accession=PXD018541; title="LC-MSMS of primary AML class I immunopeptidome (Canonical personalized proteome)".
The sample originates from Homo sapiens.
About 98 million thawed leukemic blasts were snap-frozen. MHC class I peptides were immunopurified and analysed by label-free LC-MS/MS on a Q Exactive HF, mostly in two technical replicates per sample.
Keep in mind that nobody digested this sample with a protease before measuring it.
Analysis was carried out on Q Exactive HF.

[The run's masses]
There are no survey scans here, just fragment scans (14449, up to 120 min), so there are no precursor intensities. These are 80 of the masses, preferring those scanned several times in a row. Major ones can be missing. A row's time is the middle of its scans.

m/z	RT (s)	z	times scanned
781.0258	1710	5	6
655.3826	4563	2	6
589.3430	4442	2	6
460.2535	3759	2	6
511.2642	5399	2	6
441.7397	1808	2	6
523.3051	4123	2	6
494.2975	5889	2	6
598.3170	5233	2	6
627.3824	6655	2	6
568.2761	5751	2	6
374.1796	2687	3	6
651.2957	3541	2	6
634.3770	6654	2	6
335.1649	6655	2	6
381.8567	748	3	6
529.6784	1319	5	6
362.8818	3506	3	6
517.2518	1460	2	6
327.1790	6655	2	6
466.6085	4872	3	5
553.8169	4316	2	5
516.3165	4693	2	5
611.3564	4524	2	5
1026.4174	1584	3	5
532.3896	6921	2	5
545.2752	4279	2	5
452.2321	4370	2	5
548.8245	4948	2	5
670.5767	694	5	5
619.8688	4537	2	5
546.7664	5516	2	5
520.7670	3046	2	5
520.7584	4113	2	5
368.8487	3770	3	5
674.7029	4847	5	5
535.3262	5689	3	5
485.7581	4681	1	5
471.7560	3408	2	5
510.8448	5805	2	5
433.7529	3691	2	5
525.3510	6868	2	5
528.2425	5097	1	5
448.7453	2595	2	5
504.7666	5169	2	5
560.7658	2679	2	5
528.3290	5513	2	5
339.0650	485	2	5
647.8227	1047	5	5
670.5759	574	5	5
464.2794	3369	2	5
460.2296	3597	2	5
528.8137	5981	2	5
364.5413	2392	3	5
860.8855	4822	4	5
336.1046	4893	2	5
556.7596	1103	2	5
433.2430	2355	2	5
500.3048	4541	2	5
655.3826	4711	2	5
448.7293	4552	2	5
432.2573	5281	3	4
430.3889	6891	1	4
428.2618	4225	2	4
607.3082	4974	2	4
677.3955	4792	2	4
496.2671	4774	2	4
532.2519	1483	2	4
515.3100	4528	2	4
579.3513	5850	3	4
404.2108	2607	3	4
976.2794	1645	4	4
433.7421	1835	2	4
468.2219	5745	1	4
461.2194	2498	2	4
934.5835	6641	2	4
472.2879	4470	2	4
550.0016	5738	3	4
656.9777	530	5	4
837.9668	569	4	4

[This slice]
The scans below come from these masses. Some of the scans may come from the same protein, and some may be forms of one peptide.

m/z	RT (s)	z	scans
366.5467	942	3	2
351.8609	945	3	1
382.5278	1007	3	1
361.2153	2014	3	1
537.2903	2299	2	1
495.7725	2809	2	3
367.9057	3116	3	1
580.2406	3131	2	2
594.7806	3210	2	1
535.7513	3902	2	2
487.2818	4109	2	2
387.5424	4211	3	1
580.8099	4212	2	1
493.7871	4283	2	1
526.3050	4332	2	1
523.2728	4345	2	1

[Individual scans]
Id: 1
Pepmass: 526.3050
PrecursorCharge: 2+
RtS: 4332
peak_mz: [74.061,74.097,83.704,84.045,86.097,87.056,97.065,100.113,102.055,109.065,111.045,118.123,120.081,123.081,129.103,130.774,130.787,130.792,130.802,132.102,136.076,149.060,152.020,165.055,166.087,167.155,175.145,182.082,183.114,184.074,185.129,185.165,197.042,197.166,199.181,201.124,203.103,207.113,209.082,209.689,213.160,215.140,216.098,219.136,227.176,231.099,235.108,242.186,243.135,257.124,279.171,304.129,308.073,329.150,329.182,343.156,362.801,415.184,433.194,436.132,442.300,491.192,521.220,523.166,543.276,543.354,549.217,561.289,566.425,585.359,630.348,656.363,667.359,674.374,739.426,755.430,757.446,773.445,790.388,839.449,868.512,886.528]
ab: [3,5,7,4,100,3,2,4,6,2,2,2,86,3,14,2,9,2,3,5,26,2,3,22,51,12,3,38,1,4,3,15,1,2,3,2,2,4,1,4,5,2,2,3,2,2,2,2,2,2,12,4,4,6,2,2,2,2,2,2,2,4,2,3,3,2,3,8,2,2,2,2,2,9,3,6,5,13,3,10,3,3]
Rank 1: VLKTTTELF
Reliability: confident, 98%
Source protein: A-kinase anchor protein 9 (AKAP9, Q99996)
Peaks accounted for: {"74.061": "imm T", "84.045": "imm E-H2O", "86.097": "imm L/I", "102.055": "imm E", "120.081": "imm F", "166.087": "y1", "185.165": "a2", "203.103": "int TT", "213.160": "b2", "215.140": "int EL-CO", "231.099": "int TE", "242.186": "int LK", "243.135": "int EL", "279.171": "y2", "433.194": "int TTTE", "442.300": "b4", "543.354": "b5", "755.430": "b7-H2O", "773.445": "b7", "839.449": "y7", "868.512": "b8-H2O", "886.528": "b8"}

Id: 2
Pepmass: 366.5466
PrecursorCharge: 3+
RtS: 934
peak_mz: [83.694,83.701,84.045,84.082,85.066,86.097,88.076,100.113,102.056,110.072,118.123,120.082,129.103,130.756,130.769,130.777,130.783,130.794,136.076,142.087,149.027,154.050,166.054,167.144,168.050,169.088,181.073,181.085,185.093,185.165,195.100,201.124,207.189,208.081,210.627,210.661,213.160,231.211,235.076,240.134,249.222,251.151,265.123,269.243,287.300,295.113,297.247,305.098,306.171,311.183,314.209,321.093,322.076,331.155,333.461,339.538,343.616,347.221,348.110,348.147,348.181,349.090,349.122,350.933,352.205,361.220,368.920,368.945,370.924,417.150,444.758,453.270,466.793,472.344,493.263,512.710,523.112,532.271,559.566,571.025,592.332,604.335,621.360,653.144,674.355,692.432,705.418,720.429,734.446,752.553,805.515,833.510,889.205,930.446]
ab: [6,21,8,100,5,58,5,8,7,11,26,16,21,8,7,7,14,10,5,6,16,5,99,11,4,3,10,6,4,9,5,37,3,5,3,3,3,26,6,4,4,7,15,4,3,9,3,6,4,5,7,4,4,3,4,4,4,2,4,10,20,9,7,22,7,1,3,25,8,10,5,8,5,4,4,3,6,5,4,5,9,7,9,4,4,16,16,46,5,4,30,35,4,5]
Rank 1: KQRAHVIVM(+15.99)
Reliability: confident, 99%
Source protein: Transitional endoplasmic reticulum ATPase (VCP, P55072)
Peaks accounted for: {"84.045": "imm Q-NH3", "84.082": "imm K-NH3", "86.097": "imm L/I", "102.056": "y1-CH4SO", "110.072": "imm H", "166.054": "y1", "201.124": "y2-CH4SO", "240.134": "b2-NH3", "265.123": "y2", "311.183": "b5++", "314.209": "y3-CH4SO", "352.205": "b6-NH3++", "466.793": "b8++", "493.263": "int QRAH", "604.335": "b5-NH3", "621.360": "b5", "692.432": "a6", "720.429": "b6", "805.515": "a7", "833.510": "b7"}

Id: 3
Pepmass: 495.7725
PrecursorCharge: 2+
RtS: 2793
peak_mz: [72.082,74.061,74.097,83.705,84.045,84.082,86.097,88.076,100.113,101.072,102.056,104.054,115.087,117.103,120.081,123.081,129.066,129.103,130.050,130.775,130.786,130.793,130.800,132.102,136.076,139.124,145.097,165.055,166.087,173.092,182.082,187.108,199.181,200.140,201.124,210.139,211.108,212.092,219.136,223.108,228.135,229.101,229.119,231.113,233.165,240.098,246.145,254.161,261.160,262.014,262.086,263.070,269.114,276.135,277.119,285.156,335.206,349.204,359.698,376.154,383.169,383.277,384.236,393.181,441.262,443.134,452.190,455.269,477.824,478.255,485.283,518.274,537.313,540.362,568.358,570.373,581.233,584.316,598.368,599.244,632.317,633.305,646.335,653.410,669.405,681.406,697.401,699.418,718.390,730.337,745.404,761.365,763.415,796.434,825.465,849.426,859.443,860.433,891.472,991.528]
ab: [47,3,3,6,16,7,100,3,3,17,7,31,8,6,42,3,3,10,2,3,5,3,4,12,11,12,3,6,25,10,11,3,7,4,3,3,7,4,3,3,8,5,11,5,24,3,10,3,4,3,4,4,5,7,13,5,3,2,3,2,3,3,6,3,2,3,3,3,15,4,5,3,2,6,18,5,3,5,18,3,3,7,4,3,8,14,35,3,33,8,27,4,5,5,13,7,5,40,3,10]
Rank 1: VQRTLM(+15.99)NL
Reliability: confident, 99%
Source protein: Transgelin-2 (TAGLN2, P37802)
Peaks accounted for: {"72.082": "imm V", "74.061": "imm T", "84.045": "imm Q-NH3", "86.097": "imm L/I", "101.072": "imm Q", "104.054": "imm M", "132.102": "y1", "200.140": "a2", "211.108": "b2-NH3", "228.135": "b2", "229.119": "y2-NH3", "246.145": "y2", "376.154": "y3-NH3", "384.236": "b3", "393.181": "y3", "485.283": "b4", "518.274": "int RTLM(+15.99)", "570.373": "a5", "598.368": "b5", "681.406": "b6-CH4SO", "699.418": "y6-CH4SO", "745.404": "b6", "763.415": "y6", "859.443": "b7", "891.472": "y7"}

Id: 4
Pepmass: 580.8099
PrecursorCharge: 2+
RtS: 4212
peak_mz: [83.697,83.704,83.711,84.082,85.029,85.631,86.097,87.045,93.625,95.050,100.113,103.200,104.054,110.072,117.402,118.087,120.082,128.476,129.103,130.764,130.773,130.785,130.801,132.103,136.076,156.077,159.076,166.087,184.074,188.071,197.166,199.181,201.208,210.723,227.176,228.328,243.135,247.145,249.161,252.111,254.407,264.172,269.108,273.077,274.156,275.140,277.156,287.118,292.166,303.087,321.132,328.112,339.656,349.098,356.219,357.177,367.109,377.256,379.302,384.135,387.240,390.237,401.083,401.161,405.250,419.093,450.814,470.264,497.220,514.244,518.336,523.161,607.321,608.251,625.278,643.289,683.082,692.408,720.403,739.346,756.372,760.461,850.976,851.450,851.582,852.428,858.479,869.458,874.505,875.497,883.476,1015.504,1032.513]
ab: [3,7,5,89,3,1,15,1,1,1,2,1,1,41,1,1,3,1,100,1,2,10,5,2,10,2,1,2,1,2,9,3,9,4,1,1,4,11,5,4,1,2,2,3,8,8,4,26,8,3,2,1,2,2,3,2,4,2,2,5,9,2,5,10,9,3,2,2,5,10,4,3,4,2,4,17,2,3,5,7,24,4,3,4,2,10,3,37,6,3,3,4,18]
Rank 1: KYIIELNHM
Reliability: confident, 99%
Source protein: Protein yippee-like 3 (YPEL3, P61236)
Peaks accounted for: {"84.082": "imm K-NH3", "86.097": "imm L/I", "104.054": "imm M", "110.072": "imm H", "136.076": "imm Y", "199.181": "int II-CO", "227.176": "int II", "243.135": "int IE", "249.161": "int YI-CO", "252.111": "int NH", "264.172": "a2", "269.108": "y2-H2O", "274.156": "b2-H2O", "275.140": "b2-NH3", "277.156": "int YI", "287.118": "y2", "292.166": "b2", "356.219": "int IIE", "357.177": "int ELN", "377.256": "a3", "384.135": "y3-NH3", "387.240": "b3-H2O", "390.237": "int YII", "401.161": "y3", "405.250": "b3", "470.264": "int IELN", "497.220": "y4-NH3", "514.244": "y4", "518.336": "b4", "625.278": "y5-H2O", "643.289": "y5", "739.346": "y6-NH3", "756.372": "y6", "760.461": "b6", "851.450": "y7-H2O", "852.428": "y7-NH3", "869.458": "y7", "874.505": "b7", "1032.513": "y8"}

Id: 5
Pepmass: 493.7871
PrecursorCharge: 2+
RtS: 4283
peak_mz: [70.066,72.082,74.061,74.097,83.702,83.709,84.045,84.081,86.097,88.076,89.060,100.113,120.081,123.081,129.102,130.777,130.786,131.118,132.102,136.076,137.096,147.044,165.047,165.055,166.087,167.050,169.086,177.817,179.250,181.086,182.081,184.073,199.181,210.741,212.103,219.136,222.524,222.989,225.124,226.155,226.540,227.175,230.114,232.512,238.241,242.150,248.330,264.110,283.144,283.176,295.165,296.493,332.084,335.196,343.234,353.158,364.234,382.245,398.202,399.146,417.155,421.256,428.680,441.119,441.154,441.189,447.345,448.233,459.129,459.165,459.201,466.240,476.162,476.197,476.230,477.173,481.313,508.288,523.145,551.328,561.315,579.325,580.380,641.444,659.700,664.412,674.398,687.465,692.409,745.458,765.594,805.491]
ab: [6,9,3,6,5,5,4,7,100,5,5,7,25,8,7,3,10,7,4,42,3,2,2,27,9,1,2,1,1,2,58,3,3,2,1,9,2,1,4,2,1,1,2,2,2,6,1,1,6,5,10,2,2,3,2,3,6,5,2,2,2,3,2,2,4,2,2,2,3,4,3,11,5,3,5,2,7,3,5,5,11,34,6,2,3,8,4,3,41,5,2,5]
Rank 1: LLHGSALLY
Reliability: confident, 99%
Source protein: Ubiquitin-like modifier-activating enzyme 7 (UBA7, P41226)
Peaks accounted for: {"86.097": "imm L/I", "136.076": "imm Y", "182.081": "y1", "199.181": "a2", "227.175": "b2", "295.165": "y2", "353.158": "int HGSA", "364.234": "b3", "421.256": "b4", "508.288": "b5", "551.328": "a6", "561.315": "b6-H2O", "579.325": "b6", "664.412": "a7", "674.398": "b7-H2O", "692.409": "b7", "805.491": "b8"}

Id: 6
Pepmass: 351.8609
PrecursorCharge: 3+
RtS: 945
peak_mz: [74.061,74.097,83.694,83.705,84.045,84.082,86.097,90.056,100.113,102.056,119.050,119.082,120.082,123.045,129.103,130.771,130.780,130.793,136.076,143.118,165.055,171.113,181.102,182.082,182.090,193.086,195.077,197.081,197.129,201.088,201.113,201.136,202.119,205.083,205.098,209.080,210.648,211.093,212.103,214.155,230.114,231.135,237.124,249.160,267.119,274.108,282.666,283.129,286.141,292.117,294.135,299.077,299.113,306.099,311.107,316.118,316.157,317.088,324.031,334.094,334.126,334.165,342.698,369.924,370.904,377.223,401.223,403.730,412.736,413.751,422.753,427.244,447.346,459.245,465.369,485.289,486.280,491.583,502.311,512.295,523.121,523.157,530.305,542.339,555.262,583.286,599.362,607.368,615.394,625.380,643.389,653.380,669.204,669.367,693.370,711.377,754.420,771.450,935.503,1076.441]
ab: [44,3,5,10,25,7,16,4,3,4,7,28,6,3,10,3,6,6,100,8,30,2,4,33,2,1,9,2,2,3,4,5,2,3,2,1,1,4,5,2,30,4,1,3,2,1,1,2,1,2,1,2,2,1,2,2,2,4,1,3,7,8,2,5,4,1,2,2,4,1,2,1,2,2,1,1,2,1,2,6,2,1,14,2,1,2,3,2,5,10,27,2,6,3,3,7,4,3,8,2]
Rank 1: TQIKRGSTY
Reliability: confident, 99%
Source protein: Guanine nucleotide exchange protein SMCR8 (SMCR8, Q8TEV9)
Peaks accounted for: {"74.061": "a1", "84.045": "imm Q-NH3", "84.082": "imm K-NH3", "86.097": "imm L/I", "136.076": "imm Y", "182.082": "y1", "202.119": "a2", "212.103": "b2-H2O", "230.114": "b2", "283.129": "y2", "377.223": "b7-H2O++", "403.730": "y7-H2O++", "412.736": "y7++", "583.286": "y5", "693.370": "y6-H2O", "711.377": "y6", "754.420": "b7-NH3", "771.450": "b7", "935.503": "y8-NH3"}

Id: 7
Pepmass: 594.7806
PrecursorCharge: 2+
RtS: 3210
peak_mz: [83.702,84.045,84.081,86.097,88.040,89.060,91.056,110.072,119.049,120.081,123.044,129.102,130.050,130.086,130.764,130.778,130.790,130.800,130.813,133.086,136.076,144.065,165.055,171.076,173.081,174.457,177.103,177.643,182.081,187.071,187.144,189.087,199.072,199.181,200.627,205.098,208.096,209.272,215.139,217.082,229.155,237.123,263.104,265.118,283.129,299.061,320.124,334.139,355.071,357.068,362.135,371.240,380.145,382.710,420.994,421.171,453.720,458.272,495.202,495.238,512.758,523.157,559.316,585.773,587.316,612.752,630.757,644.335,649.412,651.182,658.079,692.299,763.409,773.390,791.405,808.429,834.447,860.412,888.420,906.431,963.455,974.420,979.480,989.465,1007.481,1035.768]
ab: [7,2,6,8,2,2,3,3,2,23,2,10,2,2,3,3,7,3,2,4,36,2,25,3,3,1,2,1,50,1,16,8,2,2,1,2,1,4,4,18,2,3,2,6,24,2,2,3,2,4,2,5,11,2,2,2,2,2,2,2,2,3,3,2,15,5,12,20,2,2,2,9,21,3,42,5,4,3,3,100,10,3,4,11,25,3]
Rank 1: TLRSEGFDTY
Reliability: confident, 99%
Source protein: Proliferating cell nuclear antigen (PCNA, P12004)
Peaks accounted for: {"84.045": "imm E-H2O", "86.097": "imm L/I", "88.040": "imm D", "120.081": "imm F", "136.076": "imm Y", "177.103": "int GF-CO", "182.081": "y1", "187.071": "int EG", "187.144": "a2", "189.087": "int SE-CO", "199.072": "int SE-H2O", "205.098": "int GF", "215.139": "b2", "217.082": "int SE", "263.104": "int FD", "265.118": "y2-H2O", "283.129": "y2", "320.124": "int GFD", "334.139": "int EGF", "371.240": "b3", "380.145": "y3-H2O", "421.171": "int SEGF", "453.720": "b8++", "458.272": "b4", "495.238": "b9-H2O++", "559.316": "a5", "585.773": "precursor-H2O++", "587.316": "b5", "644.335": "b6", "763.409": "a7", "773.390": "b7-H2O", "791.405": "b7", "888.420": "b8-H2O", "906.431": "b8", "974.420": "y8", "979.480": "a9", "989.465": "b9-H2O", "1007.481": "b9"}

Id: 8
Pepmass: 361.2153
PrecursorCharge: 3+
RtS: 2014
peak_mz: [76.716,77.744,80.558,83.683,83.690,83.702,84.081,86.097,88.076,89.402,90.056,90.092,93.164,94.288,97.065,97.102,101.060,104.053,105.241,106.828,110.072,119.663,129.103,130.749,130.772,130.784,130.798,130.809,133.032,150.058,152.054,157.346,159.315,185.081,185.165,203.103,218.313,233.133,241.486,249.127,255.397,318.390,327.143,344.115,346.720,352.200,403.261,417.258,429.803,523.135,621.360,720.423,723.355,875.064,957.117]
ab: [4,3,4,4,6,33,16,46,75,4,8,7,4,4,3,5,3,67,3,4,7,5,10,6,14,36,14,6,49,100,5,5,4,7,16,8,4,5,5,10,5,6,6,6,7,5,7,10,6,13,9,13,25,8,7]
Compared with scan 2, this peptide measures about 15.99 Da lighter. Shared peaks include that scan's b5 and b6. Moved by the same mass: that scan's y1 to 150.058, y2 to 249.127.
Rank 1: KQRAHVIVM
Reliability: confident, 99%
Source protein: Transitional endoplasmic reticulum ATPase (VCP, P55072)
Peaks accounted for: {"84.081": "imm K-NH3", "86.097": "imm L/I", "104.053": "imm M", "110.072": "imm H", "150.058": "y1", "249.127": "y2", "352.200": "b6-NH3++", "417.258": "b7++", "621.360": "b5", "720.423": "b6"}

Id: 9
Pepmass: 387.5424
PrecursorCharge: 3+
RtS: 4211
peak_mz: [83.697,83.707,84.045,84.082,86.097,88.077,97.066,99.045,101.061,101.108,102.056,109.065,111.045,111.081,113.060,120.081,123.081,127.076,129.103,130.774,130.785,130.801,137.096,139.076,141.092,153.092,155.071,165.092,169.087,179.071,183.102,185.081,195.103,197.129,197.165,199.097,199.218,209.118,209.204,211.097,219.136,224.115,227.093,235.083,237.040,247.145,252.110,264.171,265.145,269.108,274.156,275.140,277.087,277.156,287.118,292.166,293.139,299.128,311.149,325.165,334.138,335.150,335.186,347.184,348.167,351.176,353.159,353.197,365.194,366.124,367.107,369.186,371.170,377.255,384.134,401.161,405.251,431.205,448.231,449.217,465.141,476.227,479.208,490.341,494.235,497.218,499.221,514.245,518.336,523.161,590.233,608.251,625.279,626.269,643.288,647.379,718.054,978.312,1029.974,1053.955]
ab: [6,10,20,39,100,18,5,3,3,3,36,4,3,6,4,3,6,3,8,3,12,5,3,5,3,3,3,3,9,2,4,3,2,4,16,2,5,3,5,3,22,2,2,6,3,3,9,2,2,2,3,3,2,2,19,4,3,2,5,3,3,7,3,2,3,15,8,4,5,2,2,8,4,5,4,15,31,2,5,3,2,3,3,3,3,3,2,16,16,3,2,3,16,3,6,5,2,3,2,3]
The same neutral mass as scan 4, at another charge and at about the same time. The peaks in common include that scan's b2, b3, b4, y2, y3, y4 and y5.
Rank 1: KYIIELNHM
Reliability: confident, 99%
Source protein: Protein yippee-like 3 (YPEL3, P61236)
Peaks accounted for: {"84.045": "imm E-H2O", "84.082": "imm K-NH3", "86.097": "imm L/I", "101.108": "a1", "102.056": "imm E", "264.171": "a2", "269.108": "y2-H2O", "274.156": "b2-H2O", "275.140": "b2-NH3", "287.118": "y2", "292.166": "b2", "365.194": "int LNH", "377.255": "a3", "384.134": "y3-NH3", "401.161": "y3", "405.251": "b3", "490.341": "a4", "494.235": "int ELNH", "497.218": "y4-NH3", "514.245": "y4", "518.336": "b4", "625.279": "y5-H2O", "643.288": "y5", "647.379": "b5"}

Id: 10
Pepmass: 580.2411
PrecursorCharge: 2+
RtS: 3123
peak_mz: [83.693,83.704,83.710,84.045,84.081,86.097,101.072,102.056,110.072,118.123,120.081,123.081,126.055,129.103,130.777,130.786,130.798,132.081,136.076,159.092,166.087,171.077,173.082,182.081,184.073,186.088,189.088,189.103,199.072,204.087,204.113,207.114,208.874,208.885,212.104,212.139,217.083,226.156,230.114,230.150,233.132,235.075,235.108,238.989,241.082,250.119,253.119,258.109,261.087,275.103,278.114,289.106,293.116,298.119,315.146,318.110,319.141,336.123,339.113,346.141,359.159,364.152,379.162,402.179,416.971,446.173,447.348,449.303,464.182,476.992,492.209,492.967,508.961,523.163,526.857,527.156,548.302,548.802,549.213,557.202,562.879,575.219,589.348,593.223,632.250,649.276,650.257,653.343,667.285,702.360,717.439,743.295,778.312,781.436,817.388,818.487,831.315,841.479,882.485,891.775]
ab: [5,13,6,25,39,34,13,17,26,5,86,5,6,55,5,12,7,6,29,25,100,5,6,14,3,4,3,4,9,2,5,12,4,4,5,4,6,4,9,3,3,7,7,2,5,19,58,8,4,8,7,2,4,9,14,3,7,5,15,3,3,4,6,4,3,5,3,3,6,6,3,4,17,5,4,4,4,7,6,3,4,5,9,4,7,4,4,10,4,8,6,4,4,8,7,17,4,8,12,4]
Rank 1: WQSM(+15.99)TQESF
Reliability: confident, 99%
Source protein: SUN domain-containing protein 2 (SUN2, Q9UH99)
Peaks accounted for: {"84.045": "imm E-H2O", "101.072": "imm Q", "102.056": "imm E", "120.081": "imm F", "159.092": "imm W", "166.087": "y1", "235.108": "y2-H2O", "253.119": "y2", "298.119": "b2-NH3", "315.146": "b2", "318.110": "int SM(+15.99)T-H2O", "336.123": "int SM(+15.99)T", "359.159": "int TQE", "364.152": "y3-H2O", "402.179": "b3", "464.182": "int QSM(+15.99)T", "492.209": "y4-H2O", "549.213": "b4", "632.250": "b5-H2O", "650.257": "b5"}

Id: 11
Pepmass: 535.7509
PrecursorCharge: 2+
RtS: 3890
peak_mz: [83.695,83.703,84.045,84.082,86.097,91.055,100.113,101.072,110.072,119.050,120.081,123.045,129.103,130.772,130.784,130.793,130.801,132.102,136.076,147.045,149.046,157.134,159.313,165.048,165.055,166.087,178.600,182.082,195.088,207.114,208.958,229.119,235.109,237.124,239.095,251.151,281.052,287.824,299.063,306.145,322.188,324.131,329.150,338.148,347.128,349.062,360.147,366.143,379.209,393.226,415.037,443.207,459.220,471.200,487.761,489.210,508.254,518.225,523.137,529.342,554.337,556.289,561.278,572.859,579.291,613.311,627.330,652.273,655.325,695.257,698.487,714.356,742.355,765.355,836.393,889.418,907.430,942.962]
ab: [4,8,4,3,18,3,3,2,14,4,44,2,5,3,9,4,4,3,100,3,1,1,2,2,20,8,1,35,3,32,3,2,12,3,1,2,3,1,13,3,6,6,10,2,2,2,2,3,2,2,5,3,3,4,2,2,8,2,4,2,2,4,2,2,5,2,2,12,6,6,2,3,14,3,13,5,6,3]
Rank 1: YAALHGEFY
Reliability: confident, 99%
Source protein: LIM domain-containing protein 2 (LIMD2, Q9BT23)
Peaks accounted for: {"84.045": "imm E-H2O", "86.097": "imm L/I", "110.072": "imm H", "120.081": "imm F", "136.076": "imm Y", "182.082": "y1", "195.088": "int HG", "207.114": "a2", "235.109": "b2", "251.151": "int LH", "306.145": "b3", "322.188": "int ALH", "324.131": "int HGE", "329.150": "y2", "379.209": "int ALHG", "393.226": "int AALH", "471.200": "int HGEF", "556.289": "b5", "613.311": "b6", "652.273": "y5", "714.356": "a7", "742.355": "b7", "765.355": "y6", "836.393": "y7", "889.418": "b8", "907.430": "y8"}

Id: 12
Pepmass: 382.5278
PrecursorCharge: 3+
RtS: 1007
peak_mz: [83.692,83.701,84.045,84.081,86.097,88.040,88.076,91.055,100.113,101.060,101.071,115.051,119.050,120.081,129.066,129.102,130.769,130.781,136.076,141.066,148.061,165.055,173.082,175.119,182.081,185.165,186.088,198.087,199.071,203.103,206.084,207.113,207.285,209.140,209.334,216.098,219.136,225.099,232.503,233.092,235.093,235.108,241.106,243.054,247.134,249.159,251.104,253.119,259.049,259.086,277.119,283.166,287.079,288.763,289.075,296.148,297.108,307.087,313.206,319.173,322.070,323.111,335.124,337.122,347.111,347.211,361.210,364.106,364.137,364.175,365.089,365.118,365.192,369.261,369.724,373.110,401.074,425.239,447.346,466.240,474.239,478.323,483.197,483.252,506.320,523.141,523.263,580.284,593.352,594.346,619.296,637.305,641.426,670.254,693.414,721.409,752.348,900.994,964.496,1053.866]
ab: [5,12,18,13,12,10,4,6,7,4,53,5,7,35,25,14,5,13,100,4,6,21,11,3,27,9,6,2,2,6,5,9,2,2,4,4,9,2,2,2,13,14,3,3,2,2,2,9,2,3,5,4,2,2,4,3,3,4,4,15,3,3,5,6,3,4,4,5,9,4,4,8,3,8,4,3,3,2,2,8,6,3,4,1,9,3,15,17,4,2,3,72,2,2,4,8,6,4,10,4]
Rank 1: VLRHSQQDY
Reliability: confident, 99%
Source protein: Inositol 1,4,5-trisphosphate-gated calcium channel ITPR2 (ITPR2, Q14571) (or a close relative)
Peaks accounted for: {"84.045": "imm Q-NH3", "86.097": "imm L/I", "88.040": "imm D", "101.071": "imm Q", "136.076": "imm Y", "182.081": "y1", "185.165": "a2", "297.108": "y2", "361.210": "b6++", "369.261": "b3", "425.239": "b7++", "474.239": "b8-NH3++", "478.323": "a4", "506.320": "b4", "593.352": "b5", "693.414": "a6", "721.409": "b6", "964.496": "b8"}

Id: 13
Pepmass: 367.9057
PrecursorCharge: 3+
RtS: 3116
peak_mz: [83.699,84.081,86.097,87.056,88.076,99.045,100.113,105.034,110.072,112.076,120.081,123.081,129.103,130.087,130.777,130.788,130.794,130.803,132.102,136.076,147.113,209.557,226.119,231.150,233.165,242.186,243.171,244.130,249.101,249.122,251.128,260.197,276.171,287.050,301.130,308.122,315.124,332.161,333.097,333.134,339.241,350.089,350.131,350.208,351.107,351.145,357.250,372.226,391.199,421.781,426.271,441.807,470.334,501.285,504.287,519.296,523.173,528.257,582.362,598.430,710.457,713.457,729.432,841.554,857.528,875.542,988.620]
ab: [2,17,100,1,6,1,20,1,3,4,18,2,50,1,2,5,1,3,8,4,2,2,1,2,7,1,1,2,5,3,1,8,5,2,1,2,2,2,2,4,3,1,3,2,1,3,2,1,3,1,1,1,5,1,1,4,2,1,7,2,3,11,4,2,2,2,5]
Rank 1: KFDKLPIKI
Reliability: probable, 85%
Competing matches: IFKDKPIKL [unlikely, 5%]
The evidence is split between these peptides.
Peaks accounted for (top candidate): {"84.081": "imm K-NH3", "86.097": "imm L/I", "120.081": "imm F", "132.102": "y1", "242.186": "y2-H2O", "243.171": "y2-NH3", "244.130": "int DK", "260.197": "y2", "276.171": "b2", "339.241": "int KLP", "391.199": "b3", "470.334": "y4", "501.285": "b4-H2O", "504.287": "int FDKL", "519.296": "b4", "729.432": "b6"}

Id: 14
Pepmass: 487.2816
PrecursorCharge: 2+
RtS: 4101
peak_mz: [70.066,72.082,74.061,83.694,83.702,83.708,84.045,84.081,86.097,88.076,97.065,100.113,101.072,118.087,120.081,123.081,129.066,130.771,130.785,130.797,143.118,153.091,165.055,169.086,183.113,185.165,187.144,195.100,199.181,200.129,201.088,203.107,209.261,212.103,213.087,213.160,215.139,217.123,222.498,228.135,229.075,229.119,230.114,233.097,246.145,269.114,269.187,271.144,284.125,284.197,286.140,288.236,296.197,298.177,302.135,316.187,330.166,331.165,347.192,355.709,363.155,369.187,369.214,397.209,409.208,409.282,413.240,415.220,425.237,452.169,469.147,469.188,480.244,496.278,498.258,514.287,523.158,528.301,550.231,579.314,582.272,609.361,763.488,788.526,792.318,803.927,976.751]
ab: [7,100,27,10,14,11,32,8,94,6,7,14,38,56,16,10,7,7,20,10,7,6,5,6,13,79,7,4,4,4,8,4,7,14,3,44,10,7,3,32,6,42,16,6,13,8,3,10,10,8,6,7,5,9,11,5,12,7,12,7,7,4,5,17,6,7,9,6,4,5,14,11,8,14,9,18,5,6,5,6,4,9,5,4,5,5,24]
Rank 1: VLAETLTQV
Reliability: confident, 99%
Source protein: CREB-binding protein (CREBBP, Q92793)
Peaks accounted for: {"72.082": "imm V", "74.061": "imm T", "84.045": "imm E-H2O", "86.097": "imm L/I", "101.072": "imm Q", "118.087": "y1", "185.165": "a2", "187.144": "int TL-CO", "201.088": "int AE", "212.103": "int TQ-H2O", "213.160": "b2", "215.139": "int TL", "228.135": "y2-H2O", "229.119": "y2-NH3", "230.114": "int TQ", "246.145": "y2", "284.125": "int AET-H2O", "284.197": "b3", "298.177": "int TLT-H2O", "302.135": "int AET", "316.187": "int TLT", "330.166": "y3-NH3", "347.192": "y3", "413.240": "b4", "415.220": "int LAET", "496.278": "b5-H2O", "514.287": "b5", "609.361": "b6-H2O"}

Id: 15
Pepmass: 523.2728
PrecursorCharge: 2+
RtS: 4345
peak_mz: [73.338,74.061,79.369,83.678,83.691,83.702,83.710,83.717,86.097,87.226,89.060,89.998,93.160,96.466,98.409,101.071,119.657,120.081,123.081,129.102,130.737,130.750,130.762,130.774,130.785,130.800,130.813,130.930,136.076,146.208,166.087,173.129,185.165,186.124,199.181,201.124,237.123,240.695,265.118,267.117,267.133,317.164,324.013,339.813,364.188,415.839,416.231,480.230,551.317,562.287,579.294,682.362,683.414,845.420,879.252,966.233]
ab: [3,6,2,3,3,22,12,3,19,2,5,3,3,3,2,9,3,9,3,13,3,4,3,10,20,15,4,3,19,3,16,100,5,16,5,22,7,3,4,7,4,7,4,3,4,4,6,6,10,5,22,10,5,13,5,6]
Rank 1: TVYMGKVTF
Reliability: confident, 99%
Source protein: Dynactin subunit 1 (DCTN1, Q14203)
Peaks accounted for: {"74.061": "a1", "120.081": "imm F", "136.076": "imm Y", "166.087": "y1", "173.129": "a2", "186.124": "int GK", "201.124": "b2", "267.133": "y2", "317.164": "int MGK", "364.188": "b3", "416.231": "int MGKV", "480.230": "int YMGK", "551.317": "y5", "682.362": "y6", "845.420": "y7"}

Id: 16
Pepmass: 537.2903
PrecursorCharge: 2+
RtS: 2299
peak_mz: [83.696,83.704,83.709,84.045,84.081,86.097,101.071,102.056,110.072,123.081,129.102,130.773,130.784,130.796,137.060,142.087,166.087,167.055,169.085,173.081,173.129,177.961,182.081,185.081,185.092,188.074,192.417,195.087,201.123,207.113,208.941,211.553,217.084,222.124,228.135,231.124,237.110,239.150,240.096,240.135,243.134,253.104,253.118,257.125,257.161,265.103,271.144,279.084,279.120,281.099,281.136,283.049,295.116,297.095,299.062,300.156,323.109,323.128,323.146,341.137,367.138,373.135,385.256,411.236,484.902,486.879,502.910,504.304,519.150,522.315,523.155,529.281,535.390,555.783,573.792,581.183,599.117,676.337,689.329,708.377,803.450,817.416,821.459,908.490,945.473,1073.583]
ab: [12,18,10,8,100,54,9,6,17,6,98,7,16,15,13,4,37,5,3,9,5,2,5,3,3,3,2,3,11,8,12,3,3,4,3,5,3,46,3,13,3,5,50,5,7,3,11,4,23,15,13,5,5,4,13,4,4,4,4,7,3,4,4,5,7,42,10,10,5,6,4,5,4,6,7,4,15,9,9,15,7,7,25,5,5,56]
Rank 1: KQKHGEISF
Reliability: confident, 99%
Source protein: A-kinase anchor protein 9 (AKAP9, Q99996)
Peaks accounted for: {"84.045": "imm E-H2O", "84.081": "imm K-NH3", "86.097": "imm L/I", "101.071": "imm Q", "102.056": "imm E", "110.072": "imm H", "166.087": "y1", "239.150": "b2-H2O", "240.135": "b2-NH3", "253.118": "y2", "257.161": "b2", "300.156": "int GEI", "385.256": "b3", "411.236": "b7++", "504.304": "b4-H2O", "522.315": "b4", "689.329": "y6", "708.377": "b6", "803.450": "b7-H2O", "817.416": "y7", "821.459": "b7", "908.490": "b8", "945.473": "y8"}

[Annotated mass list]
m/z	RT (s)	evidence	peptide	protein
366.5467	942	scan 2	KQRAHVIVM(+15.99)	VCP
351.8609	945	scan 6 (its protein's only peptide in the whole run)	TQIKRGSTY	SMCR8 (rests on one peptide)
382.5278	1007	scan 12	VLRHSQQDY	ITPR2 (or a close relative)
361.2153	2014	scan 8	KQRAHVIVM	VCP
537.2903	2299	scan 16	KQKHGEISF	AKAP9
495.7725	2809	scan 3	VQRTLM(+15.99)NL	TAGLN2
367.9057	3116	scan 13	KFDKLPIKI	-
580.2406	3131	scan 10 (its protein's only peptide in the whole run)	WQSM(+15.99)TQESF	SUN2 (rests on one peptide)
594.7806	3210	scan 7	TLRSEGFDTY	PCNA
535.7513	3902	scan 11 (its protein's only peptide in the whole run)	YAALHGEFY	LIMD2 (rests on one peptide)
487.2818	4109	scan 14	VLAETLTQV	CREBBP
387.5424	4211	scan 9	KYIIELNHM	YPEL3
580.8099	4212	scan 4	KYIIELNHM	YPEL3
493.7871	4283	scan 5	LLHGSALLY	UBA7
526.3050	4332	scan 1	VLKTTTELF	AKAP9
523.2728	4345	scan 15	TVYMGKVTF	DCTN1

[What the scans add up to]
- Scans 1 and 16: 2 peptides of A-kinase anchor protein 9 (AKAP9, Q99996). These scans cover residues 967-975 and 2671-2679 of its 3907 residues.